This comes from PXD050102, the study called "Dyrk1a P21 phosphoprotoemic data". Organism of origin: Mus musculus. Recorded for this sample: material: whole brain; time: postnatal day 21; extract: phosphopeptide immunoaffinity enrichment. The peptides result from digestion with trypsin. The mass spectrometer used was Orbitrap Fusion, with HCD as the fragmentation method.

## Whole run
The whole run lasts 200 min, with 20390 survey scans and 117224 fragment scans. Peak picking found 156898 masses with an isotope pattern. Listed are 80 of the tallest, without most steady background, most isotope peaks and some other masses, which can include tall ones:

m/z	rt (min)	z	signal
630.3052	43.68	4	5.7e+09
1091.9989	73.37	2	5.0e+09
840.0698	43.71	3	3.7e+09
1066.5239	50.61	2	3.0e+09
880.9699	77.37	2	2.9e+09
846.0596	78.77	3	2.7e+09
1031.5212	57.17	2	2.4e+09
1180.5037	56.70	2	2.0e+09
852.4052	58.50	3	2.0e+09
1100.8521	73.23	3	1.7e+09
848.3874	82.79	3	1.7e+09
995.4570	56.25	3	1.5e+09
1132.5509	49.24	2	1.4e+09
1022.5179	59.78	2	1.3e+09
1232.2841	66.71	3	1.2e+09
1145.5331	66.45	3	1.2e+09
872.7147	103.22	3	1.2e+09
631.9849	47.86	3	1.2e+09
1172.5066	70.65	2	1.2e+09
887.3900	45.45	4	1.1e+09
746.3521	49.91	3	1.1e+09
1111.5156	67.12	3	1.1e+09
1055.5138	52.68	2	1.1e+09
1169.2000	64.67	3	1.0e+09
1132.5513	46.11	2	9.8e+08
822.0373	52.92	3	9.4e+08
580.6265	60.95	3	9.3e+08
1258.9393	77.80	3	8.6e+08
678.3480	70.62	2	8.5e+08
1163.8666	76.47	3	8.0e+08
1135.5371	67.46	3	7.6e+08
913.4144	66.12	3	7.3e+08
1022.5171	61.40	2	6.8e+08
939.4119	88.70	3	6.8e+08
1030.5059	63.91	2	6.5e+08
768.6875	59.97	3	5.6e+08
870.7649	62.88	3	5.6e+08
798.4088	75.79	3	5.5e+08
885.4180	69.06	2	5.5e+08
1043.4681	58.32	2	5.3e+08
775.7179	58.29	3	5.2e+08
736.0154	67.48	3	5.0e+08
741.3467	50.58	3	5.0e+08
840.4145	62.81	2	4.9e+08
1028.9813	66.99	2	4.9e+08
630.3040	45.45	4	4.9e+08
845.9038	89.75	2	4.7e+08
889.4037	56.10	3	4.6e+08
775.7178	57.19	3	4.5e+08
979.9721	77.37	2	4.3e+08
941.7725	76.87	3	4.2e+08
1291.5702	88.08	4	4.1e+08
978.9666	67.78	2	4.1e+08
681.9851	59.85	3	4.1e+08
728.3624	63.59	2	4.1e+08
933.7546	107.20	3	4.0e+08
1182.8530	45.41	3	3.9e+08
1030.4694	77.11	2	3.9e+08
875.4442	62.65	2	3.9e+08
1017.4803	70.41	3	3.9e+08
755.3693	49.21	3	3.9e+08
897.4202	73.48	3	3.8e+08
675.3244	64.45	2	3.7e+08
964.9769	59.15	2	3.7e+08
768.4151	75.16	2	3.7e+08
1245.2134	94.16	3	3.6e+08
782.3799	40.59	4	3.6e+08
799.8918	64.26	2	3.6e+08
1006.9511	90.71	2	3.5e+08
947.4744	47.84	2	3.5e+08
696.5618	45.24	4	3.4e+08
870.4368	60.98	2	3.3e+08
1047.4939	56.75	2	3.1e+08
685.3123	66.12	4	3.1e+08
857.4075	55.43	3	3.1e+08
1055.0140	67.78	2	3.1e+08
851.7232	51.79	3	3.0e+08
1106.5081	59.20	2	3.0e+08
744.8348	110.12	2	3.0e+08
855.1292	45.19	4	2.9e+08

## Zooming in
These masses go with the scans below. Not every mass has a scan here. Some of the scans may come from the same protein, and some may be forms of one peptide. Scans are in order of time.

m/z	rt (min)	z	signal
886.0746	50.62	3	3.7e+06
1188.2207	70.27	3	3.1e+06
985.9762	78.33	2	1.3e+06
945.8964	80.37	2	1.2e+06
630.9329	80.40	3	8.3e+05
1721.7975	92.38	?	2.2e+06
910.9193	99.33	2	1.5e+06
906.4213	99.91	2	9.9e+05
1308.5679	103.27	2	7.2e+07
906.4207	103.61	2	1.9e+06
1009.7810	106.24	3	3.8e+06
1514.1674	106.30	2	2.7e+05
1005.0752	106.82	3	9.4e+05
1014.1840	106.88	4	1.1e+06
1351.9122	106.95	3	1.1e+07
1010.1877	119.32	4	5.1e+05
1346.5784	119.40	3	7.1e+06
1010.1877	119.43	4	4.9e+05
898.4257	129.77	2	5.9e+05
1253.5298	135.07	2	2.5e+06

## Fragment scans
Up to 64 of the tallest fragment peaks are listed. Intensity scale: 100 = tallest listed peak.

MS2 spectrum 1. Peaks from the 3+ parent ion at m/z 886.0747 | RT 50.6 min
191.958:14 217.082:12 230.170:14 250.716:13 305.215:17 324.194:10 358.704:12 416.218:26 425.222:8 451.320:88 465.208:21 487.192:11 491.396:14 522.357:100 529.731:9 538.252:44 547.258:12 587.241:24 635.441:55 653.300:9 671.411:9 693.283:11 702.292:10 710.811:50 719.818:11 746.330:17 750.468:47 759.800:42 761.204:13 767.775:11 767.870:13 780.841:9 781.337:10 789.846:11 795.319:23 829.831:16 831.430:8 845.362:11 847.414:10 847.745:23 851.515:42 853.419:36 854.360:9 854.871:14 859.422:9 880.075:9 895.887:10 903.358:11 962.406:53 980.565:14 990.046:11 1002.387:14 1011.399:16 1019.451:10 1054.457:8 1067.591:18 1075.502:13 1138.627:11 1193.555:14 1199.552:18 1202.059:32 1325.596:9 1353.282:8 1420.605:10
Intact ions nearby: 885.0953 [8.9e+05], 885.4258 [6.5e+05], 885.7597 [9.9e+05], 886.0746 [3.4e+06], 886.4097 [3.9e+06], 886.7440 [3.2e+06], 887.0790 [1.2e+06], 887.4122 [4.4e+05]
Hits:
1. [TMTpro]-GRES[Phospho]DEDTEDASETDLAK[TMTpro], probability 99%
From: Sin3 histone deacetylase corepressor complex component SDS3 (Suds3, Q8BR65)
Peak annotations: 522.357 (y2), 451.320 (y1), 635.441 (y3), 962.406 (b15-H3PO4++), 710.811 (b10-H3PO4++), 750.468 (y4), 538.252 (b7-H3PO4++), 851.515 (y5), 759.800 (b10++), 853.419 (parent-H3PO4+++), 416.218 (b5-H3PO4++), 587.241 (b7++), 795.319 (b11++), 465.208 (b5++), 1067.591 (y7), 746.330 (b11-H3PO4++), 305.215 (whole tag), 1011.399 (b15++), 829.831 (b12-H2O++), 980.565 (y6), 1002.387 (b15-H2O++), 1075.502 (b7-H3PO4), 217.082 (int(DT)), 358.704 (b4-H3PO4++), 789.846 (b12-H3PO4++), 1138.627 (y8), 903.358 (b13++), 693.283 (b9-H2O++), 1420.605 (b10-H3PO4), 702.292 (b9++), 324.194 (b3++), 653.300 (b9-H3PO4++), 854.360 (b13-H3PO4++), 880.075 (parent-H2O+++), 529.731 (b6++), 1054.457 (b17-H3PO4++), 831.430 (b5-H3PO4)

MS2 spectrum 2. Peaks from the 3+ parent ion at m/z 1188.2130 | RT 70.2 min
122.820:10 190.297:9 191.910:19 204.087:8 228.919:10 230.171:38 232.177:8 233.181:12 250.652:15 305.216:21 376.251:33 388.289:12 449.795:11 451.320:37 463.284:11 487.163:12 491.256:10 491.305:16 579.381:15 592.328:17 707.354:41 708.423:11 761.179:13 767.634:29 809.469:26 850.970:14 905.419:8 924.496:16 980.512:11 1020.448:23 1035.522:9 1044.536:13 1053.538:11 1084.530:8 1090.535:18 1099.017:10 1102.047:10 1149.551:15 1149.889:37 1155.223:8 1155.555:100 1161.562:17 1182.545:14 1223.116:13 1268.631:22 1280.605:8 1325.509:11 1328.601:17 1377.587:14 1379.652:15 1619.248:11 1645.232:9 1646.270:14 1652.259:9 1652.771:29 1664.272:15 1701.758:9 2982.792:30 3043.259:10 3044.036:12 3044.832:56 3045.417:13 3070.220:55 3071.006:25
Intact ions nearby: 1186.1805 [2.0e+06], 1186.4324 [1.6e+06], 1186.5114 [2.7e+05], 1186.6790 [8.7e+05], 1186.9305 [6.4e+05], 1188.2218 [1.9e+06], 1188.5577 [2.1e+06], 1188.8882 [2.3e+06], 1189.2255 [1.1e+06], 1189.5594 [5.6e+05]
Hits:
1. [TMTpro]-ASEDES[Phospho]DLEDEEEK[TMTpro]SQEDTEQK[TMTpro], probability 99%
From: DNA replication licensing factor MCM3 (Mcm3, P25206)
Peak annotations: 1155.555 (parent-H3PO4+++), 707.354 (b4), 451.320 (y1), 376.251 (b1), 809.469 (y4), 1020.448 (b7-H3PO4), 1268.631 (y8), 305.216 (whole tag), 1328.601 (b18-H3PO4++), 592.328 (b3), 924.496 (y5), 579.381 (y2), 1379.652 (y18-H3PO4++), 1182.545 (parent-NH3+++), 1377.587 (b18++), 850.970 (y9++), 1223.116 (y15++), 1044.536 (y12++), 1053.538 (y6), 708.423 (y3), 463.284 (b2), 1102.047 (y13++), 1099.017 (b14-H3PO4++), 1035.522 (y6-H2O), 905.419 (b6-H3PO4)

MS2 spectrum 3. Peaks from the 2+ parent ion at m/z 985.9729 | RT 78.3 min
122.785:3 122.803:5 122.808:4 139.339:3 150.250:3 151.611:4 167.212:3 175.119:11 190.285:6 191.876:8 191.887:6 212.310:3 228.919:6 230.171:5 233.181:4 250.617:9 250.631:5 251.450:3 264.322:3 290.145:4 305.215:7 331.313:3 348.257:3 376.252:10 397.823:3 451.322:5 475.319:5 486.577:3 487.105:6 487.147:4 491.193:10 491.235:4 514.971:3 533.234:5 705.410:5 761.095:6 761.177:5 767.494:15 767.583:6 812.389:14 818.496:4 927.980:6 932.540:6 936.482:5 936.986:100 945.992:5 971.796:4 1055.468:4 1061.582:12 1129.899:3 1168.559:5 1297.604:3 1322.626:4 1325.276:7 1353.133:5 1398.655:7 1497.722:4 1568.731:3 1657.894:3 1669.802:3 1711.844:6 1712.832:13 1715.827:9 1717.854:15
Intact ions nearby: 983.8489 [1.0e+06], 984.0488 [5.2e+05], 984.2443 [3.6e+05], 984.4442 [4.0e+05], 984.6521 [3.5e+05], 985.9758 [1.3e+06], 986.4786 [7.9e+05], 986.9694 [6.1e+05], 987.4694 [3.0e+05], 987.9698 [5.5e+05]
Hits:
1. [TMTpro]-AVTELNEPLS[Phospho]NEDR, probability 99%
From: 14-3-3 protein eta (Ywhah, P68510)
Peak annotations: 936.986 (parent-H3PO4++), 812.389 (y7-H3PO4), 1061.582 (b7), 175.119 (y1), 376.252 (b1), 1398.655 (y12-H3PO4), 305.215 (whole tag), 932.540 (b6), 475.319 (b2), 1168.559 (y10-H3PO4), 705.410 (b4), 533.234 (y4), 1055.468 (y9-H3PO4), 818.496 (b5), 1497.722 (y13-H3PO4), 290.145 (y2), 1297.604 (y11-H3PO4), 348.257 (a1)

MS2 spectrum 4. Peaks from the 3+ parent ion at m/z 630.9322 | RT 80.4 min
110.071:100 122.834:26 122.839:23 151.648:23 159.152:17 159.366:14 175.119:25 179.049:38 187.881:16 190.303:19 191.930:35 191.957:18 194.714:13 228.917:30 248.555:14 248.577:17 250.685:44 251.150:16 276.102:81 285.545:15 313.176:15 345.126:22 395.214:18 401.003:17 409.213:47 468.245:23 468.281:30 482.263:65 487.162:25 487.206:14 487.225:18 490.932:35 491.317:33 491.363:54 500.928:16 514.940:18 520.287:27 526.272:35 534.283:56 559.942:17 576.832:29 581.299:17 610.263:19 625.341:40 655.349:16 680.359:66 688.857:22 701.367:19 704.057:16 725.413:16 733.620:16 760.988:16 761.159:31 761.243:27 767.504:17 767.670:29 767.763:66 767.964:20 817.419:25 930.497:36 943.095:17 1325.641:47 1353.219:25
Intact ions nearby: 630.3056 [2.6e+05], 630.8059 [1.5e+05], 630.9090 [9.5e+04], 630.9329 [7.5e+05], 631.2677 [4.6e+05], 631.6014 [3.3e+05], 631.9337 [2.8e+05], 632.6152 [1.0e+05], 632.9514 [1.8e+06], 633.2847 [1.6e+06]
Hits:
1. [TMTpro]-YPDHLHIS[Phospho]TS[Phospho]PC[Carbamidomethyl], probability 90%
From: Voltage-dependent calcium channel gamma-7 subunit (Cacng7, P62956)
Peak annotations: 110.071 (H immonium), 276.102 (y2), 680.359 (b3), 534.283 (b6++), 409.213 (b4++), 625.341 (b8-H3PO4++), 179.049 (y1), 930.497 (b5), 468.281 (b1), 817.419 (b4), 345.126 (y3-H3PO4)

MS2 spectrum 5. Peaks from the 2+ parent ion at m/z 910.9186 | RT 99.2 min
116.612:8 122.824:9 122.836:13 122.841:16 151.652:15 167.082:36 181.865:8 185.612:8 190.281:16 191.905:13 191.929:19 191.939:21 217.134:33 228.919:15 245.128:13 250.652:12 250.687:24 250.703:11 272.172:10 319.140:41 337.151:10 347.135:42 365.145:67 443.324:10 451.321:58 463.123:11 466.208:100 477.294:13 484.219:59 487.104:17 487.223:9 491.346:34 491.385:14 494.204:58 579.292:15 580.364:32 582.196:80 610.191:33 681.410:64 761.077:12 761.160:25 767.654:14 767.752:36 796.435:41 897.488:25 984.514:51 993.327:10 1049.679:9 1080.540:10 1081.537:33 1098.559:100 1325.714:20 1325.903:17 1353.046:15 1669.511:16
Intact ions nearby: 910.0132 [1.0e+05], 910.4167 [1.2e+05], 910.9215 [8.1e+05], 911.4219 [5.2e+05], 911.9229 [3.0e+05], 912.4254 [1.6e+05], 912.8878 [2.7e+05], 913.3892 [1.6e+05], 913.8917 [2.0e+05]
Hits: no peptide assigned

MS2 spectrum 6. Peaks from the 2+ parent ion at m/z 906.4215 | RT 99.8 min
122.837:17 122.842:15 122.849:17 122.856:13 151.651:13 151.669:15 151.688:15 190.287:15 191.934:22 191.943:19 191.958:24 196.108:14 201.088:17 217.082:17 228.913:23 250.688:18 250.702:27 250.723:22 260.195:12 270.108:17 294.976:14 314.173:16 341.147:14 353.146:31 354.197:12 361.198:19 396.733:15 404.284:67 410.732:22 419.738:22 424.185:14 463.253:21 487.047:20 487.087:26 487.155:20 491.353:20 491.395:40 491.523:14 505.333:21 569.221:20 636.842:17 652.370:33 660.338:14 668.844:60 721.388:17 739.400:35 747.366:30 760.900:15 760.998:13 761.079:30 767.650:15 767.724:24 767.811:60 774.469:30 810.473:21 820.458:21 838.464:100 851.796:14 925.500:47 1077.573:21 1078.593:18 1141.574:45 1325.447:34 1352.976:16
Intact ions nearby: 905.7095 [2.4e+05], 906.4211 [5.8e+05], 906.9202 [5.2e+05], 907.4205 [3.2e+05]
Hits:
1. [TMTpro]-VTM[Oxidation]SVSTDTS[Phospho]AEAL, probability 80%
2. [TMTpro]-VTM[Oxidation]SVSTDT[Phospho]SAEAL, probability 15%
From: Cannabinoid receptor 1 (Cnr1, P47746)
Peak annotations, assuming the first: 838.464 (b5), 404.284 (b1), 925.500 (b6), 1141.574 (b8), 739.400 (b4), 652.370 (b3), 774.469 (b5-CH4SO), 820.458 (b5-H2O), 1077.573 (b8-CH4SO), 505.333 (b2), 810.473 (a5), 721.388 (b4-H2O), 314.173 (y3-H2O)

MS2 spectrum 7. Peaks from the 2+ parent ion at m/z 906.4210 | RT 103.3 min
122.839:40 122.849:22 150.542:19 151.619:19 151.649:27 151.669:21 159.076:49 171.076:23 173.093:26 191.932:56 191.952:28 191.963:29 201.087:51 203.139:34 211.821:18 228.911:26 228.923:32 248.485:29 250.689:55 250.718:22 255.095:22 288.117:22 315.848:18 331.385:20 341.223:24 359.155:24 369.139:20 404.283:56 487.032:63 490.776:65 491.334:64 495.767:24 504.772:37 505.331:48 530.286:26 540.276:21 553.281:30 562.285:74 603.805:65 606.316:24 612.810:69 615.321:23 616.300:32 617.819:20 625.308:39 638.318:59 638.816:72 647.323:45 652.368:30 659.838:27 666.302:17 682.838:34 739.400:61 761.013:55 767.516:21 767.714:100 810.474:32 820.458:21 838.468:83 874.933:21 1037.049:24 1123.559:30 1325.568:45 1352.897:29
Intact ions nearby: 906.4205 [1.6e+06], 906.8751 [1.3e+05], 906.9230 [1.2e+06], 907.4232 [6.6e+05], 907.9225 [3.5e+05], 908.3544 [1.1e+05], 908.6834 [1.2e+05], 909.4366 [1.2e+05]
Hits:
1. [TMTpro]-VTM[Oxidation]SVS[Phospho]TDTSAEAL, probability 50%
2. [TMTpro]-VTM[Oxidation]SVST[Phospho]DTSAEAL, probability 50%
From: Cannabinoid receptor 1 (Cnr1, P47746)
Peak annotations, assuming the first: 838.468 (b5), 739.400 (b4), 404.283 (b1), 505.331 (b2), 203.139 (y2), 810.474 (a5), 652.368 (b3), 1123.559 (b8-H3PO4), 820.458 (b5-H2O)

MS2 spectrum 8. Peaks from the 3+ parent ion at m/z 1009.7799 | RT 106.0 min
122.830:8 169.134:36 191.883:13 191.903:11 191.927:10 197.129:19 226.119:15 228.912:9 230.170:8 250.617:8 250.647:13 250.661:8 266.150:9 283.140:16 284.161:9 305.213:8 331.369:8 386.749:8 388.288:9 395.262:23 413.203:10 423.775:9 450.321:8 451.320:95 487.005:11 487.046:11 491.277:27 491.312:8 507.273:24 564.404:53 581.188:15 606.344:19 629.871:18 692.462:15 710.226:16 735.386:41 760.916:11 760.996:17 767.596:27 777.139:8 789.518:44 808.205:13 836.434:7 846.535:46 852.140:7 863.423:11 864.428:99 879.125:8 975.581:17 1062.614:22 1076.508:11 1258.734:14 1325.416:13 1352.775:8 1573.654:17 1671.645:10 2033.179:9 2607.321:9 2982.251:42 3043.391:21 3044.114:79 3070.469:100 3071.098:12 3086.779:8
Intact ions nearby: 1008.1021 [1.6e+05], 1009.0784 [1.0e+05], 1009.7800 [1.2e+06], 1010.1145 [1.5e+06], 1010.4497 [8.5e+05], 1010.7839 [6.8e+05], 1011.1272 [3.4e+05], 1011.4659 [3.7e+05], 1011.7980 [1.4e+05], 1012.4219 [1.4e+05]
Hits:
1. [TMTpro]-SDVEEPDS[Phospho]S[Phospho]DDEPVSEGPQLK[TMTpro], probability 99%
From: Ceramide synthase 4 (Cers4, Q9D6J1)
Peak annotations: 864.428 (b5), 451.320 (y1), 564.404 (y2), 846.535 (y5), 789.518 (y4), 735.386 (b4), 169.134 (int(PV-CO)), 507.273 (b2), 395.262 (y4++), 1062.614 (y7), 197.129 (int(PV)), 606.344 (b3), 629.871 (y9++), 975.581 (y6), 283.140 (int(GPQ)), 692.462 (y3), 226.119 (int(PQ)), 1258.734 (y9), 1076.508 (b7), 413.203 (int(EPVS)), 266.150 (int(PVS-H2O)), 423.775 (y5++), 284.161 (int(PVS)), 305.213 (whole tag), 777.139 (int(PDS[Phospho]S[Phospho]DD)), 386.749 (y4-NH3++), 836.434 (a5)

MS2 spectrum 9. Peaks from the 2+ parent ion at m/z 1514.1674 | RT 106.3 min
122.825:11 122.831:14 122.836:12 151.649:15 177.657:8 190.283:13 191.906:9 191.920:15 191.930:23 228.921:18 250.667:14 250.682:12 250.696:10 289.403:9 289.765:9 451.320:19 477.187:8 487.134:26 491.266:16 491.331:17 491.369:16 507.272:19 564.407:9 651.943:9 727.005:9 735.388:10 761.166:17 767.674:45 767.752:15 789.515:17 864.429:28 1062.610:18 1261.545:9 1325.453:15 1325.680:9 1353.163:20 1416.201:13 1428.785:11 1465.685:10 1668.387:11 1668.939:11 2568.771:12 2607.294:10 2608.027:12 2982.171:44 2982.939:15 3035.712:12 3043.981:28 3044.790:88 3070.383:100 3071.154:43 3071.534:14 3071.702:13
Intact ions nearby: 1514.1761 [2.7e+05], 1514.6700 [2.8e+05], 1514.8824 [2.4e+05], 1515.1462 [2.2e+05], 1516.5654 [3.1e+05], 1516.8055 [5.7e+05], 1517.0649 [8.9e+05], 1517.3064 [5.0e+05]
The same neutral mass as scan 8, in a different charge state and at about the same time. The peaks in common include scan 8's b2, b4, b5, y1, y2, y4 and y7.
Hits:
1. [TMTpro]-SDVEEPDS[Phospho]S[Phospho]DDEPVSEGPQLK[TMTpro], probability 85%
From: Ceramide synthase 4 (Cers4, Q9D6J1)
Peak annotations: 864.429 (b5), 451.320 (y1), 507.272 (b2), 1062.610 (y7), 789.515 (y4), 735.388 (b4), 564.407 (y2)

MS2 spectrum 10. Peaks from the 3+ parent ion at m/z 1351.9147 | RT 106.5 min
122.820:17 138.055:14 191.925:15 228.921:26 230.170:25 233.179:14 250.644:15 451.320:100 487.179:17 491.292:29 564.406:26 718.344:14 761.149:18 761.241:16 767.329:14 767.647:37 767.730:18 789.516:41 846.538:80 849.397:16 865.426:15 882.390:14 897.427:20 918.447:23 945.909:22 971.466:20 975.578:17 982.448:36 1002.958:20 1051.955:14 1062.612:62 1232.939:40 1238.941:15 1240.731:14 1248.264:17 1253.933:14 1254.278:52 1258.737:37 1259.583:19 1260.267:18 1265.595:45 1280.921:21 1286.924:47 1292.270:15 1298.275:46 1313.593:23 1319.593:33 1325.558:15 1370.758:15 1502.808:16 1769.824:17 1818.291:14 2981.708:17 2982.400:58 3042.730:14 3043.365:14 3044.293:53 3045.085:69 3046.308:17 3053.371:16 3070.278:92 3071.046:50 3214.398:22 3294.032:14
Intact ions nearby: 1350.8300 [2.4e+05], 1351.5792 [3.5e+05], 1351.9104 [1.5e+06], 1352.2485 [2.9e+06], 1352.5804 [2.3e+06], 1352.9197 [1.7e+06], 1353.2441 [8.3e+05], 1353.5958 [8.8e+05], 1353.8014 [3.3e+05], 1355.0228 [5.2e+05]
Relative to scan 9, this peptide measures about 1026.40 Da heavier. The peaks in common include that scan's y1, y2, y4 and y7.
Hits:
1. [TMTpro]-GQM[Oxidation]TEDIRS[Phospho]DVEEPDS[Phospho]S[Phospho]DDEPVSEGPQLK[TMTpro], probability 80%
From: Ceramide synthase 4 (Cers4, Q9D6J1), if the peptide is right
Peak annotations: 451.320 (y1), 846.538 (y5), 1062.612 (y7), 789.516 (y4), 1258.737 (y9), 982.448 (b6), 564.406 (y2), 918.447 (b6-CH4SO), 945.909 (b13++), 1002.958 (b15-H3PO4++), 975.578 (y6), 1502.808 (y11), 1370.758 (y10-NH3), 1051.955 (b15++), 718.344 (b10-H3PO4++), 767.329 (b10++), 1240.731 (y9-H2O)

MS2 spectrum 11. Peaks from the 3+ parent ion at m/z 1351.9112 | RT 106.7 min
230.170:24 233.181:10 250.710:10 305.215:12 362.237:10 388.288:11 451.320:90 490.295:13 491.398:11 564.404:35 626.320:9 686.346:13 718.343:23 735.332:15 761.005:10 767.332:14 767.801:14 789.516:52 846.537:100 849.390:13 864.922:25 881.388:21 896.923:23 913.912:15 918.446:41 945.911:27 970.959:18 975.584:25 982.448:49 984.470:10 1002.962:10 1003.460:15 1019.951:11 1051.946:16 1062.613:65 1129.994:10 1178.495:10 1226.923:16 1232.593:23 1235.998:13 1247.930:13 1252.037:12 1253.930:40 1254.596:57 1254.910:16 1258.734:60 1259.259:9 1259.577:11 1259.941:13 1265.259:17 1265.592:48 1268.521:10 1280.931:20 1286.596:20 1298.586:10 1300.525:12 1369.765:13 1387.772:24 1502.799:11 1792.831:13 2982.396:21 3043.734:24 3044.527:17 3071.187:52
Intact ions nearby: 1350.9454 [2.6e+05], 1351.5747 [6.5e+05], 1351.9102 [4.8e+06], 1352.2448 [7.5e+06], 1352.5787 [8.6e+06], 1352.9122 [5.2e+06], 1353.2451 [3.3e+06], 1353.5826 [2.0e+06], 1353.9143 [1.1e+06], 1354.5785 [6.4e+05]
Relative to scan 9, the neutral mass is about 1026.39 Da heavier. The peaks in common include that scan's y1, y2, y4 and y7.
Hits:
1. [TMTpro]-GQM[Oxidation]TEDIRS[Phospho]DVEEPDS[Phospho]S[Phospho]DDEPVSEGPQLK[TMTpro], probability 95%
From: Ceramide synthase 4 (Cers4, Q9D6J1)
Peak annotations: 846.537 (y5), 451.320 (y1), 1062.613 (y7), 1258.734 (y9), 789.516 (y4), 982.448 (b6), 918.446 (b6-CH4SO), 564.404 (y2), 945.911 (b13++), 975.584 (y6), 1387.772 (y10), 896.923 (b13-H3PO4++), 718.343 (b10-H3PO4++), 881.388 (b12++), 1051.946 (b15++), 1003.460 (b15-H3PO4++ 13C), 767.332 (b10++), 1792.831 (b13-H3PO4), 490.295 (b2), 1369.765 (y10-H2O), 305.215 (whole tag), 1252.037 (y19-H2O++), 1502.799 (y11), 1002.962 (b15-H3PO4++), 362.237 (b1), 626.320 (b8++)

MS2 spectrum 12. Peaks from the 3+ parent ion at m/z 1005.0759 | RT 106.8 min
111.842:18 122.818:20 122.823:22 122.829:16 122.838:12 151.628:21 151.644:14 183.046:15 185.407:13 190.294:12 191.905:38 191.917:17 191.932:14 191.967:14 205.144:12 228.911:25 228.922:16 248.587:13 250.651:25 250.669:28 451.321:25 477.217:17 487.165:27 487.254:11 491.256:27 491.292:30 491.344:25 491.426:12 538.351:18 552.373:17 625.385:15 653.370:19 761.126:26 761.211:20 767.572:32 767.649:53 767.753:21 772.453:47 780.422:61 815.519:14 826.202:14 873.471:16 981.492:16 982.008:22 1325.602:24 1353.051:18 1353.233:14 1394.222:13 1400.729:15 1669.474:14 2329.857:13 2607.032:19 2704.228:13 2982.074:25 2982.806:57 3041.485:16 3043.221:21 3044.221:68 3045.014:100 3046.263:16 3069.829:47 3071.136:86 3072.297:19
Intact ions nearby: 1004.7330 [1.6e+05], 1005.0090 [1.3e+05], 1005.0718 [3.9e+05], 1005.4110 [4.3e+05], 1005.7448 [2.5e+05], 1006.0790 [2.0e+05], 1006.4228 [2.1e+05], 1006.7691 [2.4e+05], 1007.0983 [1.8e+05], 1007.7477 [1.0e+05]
Hits:
1. [Acetyl]-MDS[Phospho]DS[Phospho]GEQSEGEPGTAAGPHVFSSK[TMTpro], probability 85%
From: Tumor necrosis factor alpha-induced protein 8-like protein 3 (Tnfaip8l3, Q3TBL6)
Peak annotations: 780.422 (y13++), 772.453 (y4), 451.321 (y1), 538.351 (y2), 873.471 (y15++), 981.492 (y17++), 625.385 (y3), 826.202 (b7-H3PO4)

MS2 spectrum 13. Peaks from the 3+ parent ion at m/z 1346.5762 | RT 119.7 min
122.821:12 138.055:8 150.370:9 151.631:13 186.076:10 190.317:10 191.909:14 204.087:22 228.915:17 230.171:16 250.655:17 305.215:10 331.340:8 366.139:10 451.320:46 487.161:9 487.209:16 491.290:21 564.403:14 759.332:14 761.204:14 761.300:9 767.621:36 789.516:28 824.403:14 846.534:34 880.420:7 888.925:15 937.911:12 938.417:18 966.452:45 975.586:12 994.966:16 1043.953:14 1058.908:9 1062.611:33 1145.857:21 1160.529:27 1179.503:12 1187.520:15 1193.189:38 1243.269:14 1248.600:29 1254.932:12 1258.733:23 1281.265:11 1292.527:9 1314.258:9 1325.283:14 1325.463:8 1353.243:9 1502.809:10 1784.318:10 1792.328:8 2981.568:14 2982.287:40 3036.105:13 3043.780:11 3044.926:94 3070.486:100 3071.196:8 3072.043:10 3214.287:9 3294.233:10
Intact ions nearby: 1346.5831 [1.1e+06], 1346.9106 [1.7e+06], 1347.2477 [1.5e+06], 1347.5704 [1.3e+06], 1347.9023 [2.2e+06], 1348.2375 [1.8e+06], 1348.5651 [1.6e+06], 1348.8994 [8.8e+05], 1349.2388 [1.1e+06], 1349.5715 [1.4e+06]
Compared with scan 11, the neutral mass is about 16.01 Da lighter. The peaks in common include that scan's y1, y2, y4, y5, y6, y7, y9 and y11. Moved by the same mass, divided by the ion's charge: scan 11's b6 to 966.452, b10++ to 759.332, b13++ to 937.911, b15++ to 1043.953.
Hits:
1. [TMTpro]-GQMTEDIRS[Phospho]DVEEPDS[Phospho]S[Phospho]DDEPVSEGPQLK[TMTpro], probability 85%
From: Ceramide synthase 4 (Cers4, Q9D6J1)
Peak annotations: 451.320 (y1), 966.452 (b6), 846.534 (y5), 1062.611 (y7), 789.516 (y4), 1258.733 (y9), 938.417 (b13++ 13C), 994.966 (b15-H3PO4++), 888.925 (b13-H3PO4++), 564.403 (y2), 824.403 (b12-H3PO4++), 1043.953 (b15++), 759.332 (b10++), 937.911 (b13++), 975.586 (y6), 1502.809 (y11), 305.215 (whole tag)

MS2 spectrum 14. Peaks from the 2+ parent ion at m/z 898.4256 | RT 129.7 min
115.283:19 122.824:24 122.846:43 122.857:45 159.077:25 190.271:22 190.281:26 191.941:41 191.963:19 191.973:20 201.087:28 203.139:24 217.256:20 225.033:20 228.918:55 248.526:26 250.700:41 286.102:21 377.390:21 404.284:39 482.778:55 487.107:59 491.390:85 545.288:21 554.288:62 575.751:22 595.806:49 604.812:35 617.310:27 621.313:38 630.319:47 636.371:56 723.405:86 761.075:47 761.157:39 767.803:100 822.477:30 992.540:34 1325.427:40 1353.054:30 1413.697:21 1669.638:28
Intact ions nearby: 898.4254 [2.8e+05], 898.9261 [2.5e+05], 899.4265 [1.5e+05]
Hits:
1. [TMTpro]-VTMSVS[Phospho]TDTSAEAL, probability 60%
2. [TMTpro]-VTMSVST[Phospho]DTSAEAL, probability 25%
From: Cannabinoid receptor 1 (Cnr1, P47746)
Peak annotations, assuming the first: 723.405 (b4), 636.371 (b3), 404.284 (b1), 992.540 (b7-H3PO4), 822.477 (b5), 203.139 (y2)

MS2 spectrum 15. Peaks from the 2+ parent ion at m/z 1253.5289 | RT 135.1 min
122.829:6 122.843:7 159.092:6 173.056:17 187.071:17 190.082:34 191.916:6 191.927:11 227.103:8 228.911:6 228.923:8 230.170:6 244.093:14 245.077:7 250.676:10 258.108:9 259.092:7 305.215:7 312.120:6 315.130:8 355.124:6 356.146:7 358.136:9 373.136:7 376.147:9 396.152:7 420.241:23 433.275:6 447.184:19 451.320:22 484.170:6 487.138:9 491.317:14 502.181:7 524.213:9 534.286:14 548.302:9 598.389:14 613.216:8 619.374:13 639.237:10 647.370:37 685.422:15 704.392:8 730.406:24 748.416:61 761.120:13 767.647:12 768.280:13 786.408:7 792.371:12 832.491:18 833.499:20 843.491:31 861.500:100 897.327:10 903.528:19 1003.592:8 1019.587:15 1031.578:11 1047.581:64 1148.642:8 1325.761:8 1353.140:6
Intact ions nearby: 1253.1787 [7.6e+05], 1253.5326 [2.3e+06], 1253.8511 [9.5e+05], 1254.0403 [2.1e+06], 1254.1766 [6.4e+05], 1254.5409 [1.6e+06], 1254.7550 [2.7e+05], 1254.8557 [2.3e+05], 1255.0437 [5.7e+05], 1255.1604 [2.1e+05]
Hits:
1. [TMTpro]-DNLTLWTS[Phospho]DQQDEEAGEGN, probability 95%
From: 14-3-3 protein eta (Ywhah, P68510)
Peak annotations: 861.500 (b5), 1047.581 (b6), 748.416 (b4), 647.370 (b3), 190.082 (y2), 843.491 (b5-H2O), 730.406 (b4-H2O), 420.241 (b1), 447.184 (y5), 187.071 (int(GE)), 173.056 (y2-NH3), 1019.587 (a6), 244.093 (int(DQ)), 534.286 (b2), 619.374 (a3), 258.108 (int(EAG)), 358.136 (y4-H2O), 376.147 (y4), 315.130 (int(AGEG)), 373.136 (int(QDE)), 245.077 (int(DE)), 259.092 (int(EE)), 305.215 (whole tag), 502.181 (int(QDEE)), 159.092 (W immonium), 355.124 (int(QDE-H2O))

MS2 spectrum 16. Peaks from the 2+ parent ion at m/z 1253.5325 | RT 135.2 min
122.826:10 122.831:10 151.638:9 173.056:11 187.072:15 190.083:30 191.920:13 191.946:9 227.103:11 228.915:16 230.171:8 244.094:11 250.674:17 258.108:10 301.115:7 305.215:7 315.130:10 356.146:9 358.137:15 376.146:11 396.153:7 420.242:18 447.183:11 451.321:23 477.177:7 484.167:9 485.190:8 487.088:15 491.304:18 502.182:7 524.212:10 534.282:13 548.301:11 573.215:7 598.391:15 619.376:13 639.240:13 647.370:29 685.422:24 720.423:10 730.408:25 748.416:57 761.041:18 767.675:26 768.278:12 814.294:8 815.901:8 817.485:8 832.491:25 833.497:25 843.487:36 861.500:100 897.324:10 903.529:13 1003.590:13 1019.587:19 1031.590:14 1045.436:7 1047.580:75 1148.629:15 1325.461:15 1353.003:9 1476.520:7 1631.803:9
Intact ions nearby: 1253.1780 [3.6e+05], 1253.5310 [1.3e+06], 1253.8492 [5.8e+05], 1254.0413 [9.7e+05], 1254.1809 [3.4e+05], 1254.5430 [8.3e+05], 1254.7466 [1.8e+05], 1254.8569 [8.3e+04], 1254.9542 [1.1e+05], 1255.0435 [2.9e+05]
Same precursor as scan 15 and at about the same time. The peaks in common include scan 15's b2, b3, b4, b5, b6, y2, y4 and y5.
Hits:
1. [TMTpro]-DNLTLWTS[Phospho]DQQDEEAGEGN, probability 98%
From: 14-3-3 protein eta (Ywhah, P68510)
Peak annotations: 861.500 (b5), 1047.580 (b6), 748.416 (b4), 843.487 (b5-H2O), 190.083 (y2), 647.370 (b3), 730.408 (b4-H2O), 1019.587 (a6), 420.242 (b1), 358.137 (y4-H2O), 187.072 (int(GE)), 1148.629 (b7), 534.282 (b2), 619.376 (a3), 447.183 (y5), 244.094 (int(DQ)), 376.146 (y4), 173.056 (y2-NH3), 315.130 (int(AGEG)), 258.108 (int(EAG)), 720.423 (a4), 305.215 (whole tag), 301.115 (y3-H2O)

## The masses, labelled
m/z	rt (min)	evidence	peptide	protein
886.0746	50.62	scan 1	[TMTpro]-GRES[Phospho]DEDTEDASETDLAK[TMTpro]	Suds3
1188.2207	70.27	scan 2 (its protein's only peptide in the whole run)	[TMTpro]-ASEDES[Phospho]DLEDEEEK[TMTpro]SQEDTEQK[TMTpro]	Mcm3 (rests on one peptide)
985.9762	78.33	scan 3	[TMTpro]-AVTELNEPLS[Phospho]NEDR	Ywhah
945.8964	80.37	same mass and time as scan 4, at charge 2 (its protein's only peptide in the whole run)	[TMTpro]-YPDHLHIS[Phospho]TS[Phospho]PC[Carbamidomethyl]	Cacng7 (rests on one peptide)
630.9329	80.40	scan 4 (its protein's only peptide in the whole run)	[TMTpro]-YPDHLHIS[Phospho]TS[Phospho]PC[Carbamidomethyl]	Cacng7 (rests on one peptide)
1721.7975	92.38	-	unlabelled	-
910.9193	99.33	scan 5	unlabelled	-
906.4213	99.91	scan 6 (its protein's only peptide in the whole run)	[TMTpro]-VTM[Oxidation]SVSTDTS[Phospho]AEAL (site uncertain)	Cnr1 (rests on one peptide)
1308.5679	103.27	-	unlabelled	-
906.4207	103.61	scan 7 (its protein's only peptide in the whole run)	[TMTpro]-VTM[Oxidation]SVS[Phospho]TDTSAEAL (site uncertain)	Cnr1 (rests on one peptide)
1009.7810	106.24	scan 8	[TMTpro]-SDVEEPDS[Phospho]S[Phospho]DDEPVSEGPQLK[TMTpro]	Cers4
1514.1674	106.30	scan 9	[TMTpro]-SDVEEPDS[Phospho]S[Phospho]DDEPVSEGPQLK[TMTpro]	Cers4
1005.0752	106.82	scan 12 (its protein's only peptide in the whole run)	[Acetyl]-MDS[Phospho]DS[Phospho]GEQSEGEPGTAAGPHVFSSK[TMTpro]	Tnfaip8l3 (rests on one peptide)
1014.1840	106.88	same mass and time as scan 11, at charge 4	[TMTpro]-GQM[Oxidation]TEDIRS[Phospho]DVEEPDS[Phospho]S[Phospho]DDEPVSEGPQLK[TMTpro]	Cers4
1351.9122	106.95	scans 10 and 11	[TMTpro]-GQM[Oxidation]TEDIRS[Phospho]DVEEPDS[Phospho]S[Phospho]DDEPVSEGPQLK[TMTpro]	Cers4
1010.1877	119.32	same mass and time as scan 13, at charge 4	[TMTpro]-GQMTEDIRS[Phospho]DVEEPDS[Phospho]S[Phospho]DDEPVSEGPQLK[TMTpro]	Cers4
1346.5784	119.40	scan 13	[TMTpro]-GQMTEDIRS[Phospho]DVEEPDS[Phospho]S[Phospho]DDEPVSEGPQLK[TMTpro]	Cers4
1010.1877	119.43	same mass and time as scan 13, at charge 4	[TMTpro]-GQMTEDIRS[Phospho]DVEEPDS[Phospho]S[Phospho]DDEPVSEGPQLK[TMTpro]	Cers4
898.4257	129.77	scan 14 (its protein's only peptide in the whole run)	[TMTpro]-VTMSVS[Phospho]TDTSAEAL (site uncertain)	Cnr1 (rests on one peptide)
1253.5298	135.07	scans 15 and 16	[TMTpro]-DNLTLWTS[Phospho]DQQDEEAGEGN	Ywhah

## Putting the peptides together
- Scans 3, 15 and 16: 2 peptides of 14-3-3 protein eta (Ywhah, P68510). These scans cover residues 29-42 and 228-246 of its 246 residues.
- Scans 8, 9, 11 and 13: 2 peptides of Ceramide synthase 4 (Cers4, Q9D6J1). These scans cover residues 334-362 of its 393 residues. Scan 10 may belong here too.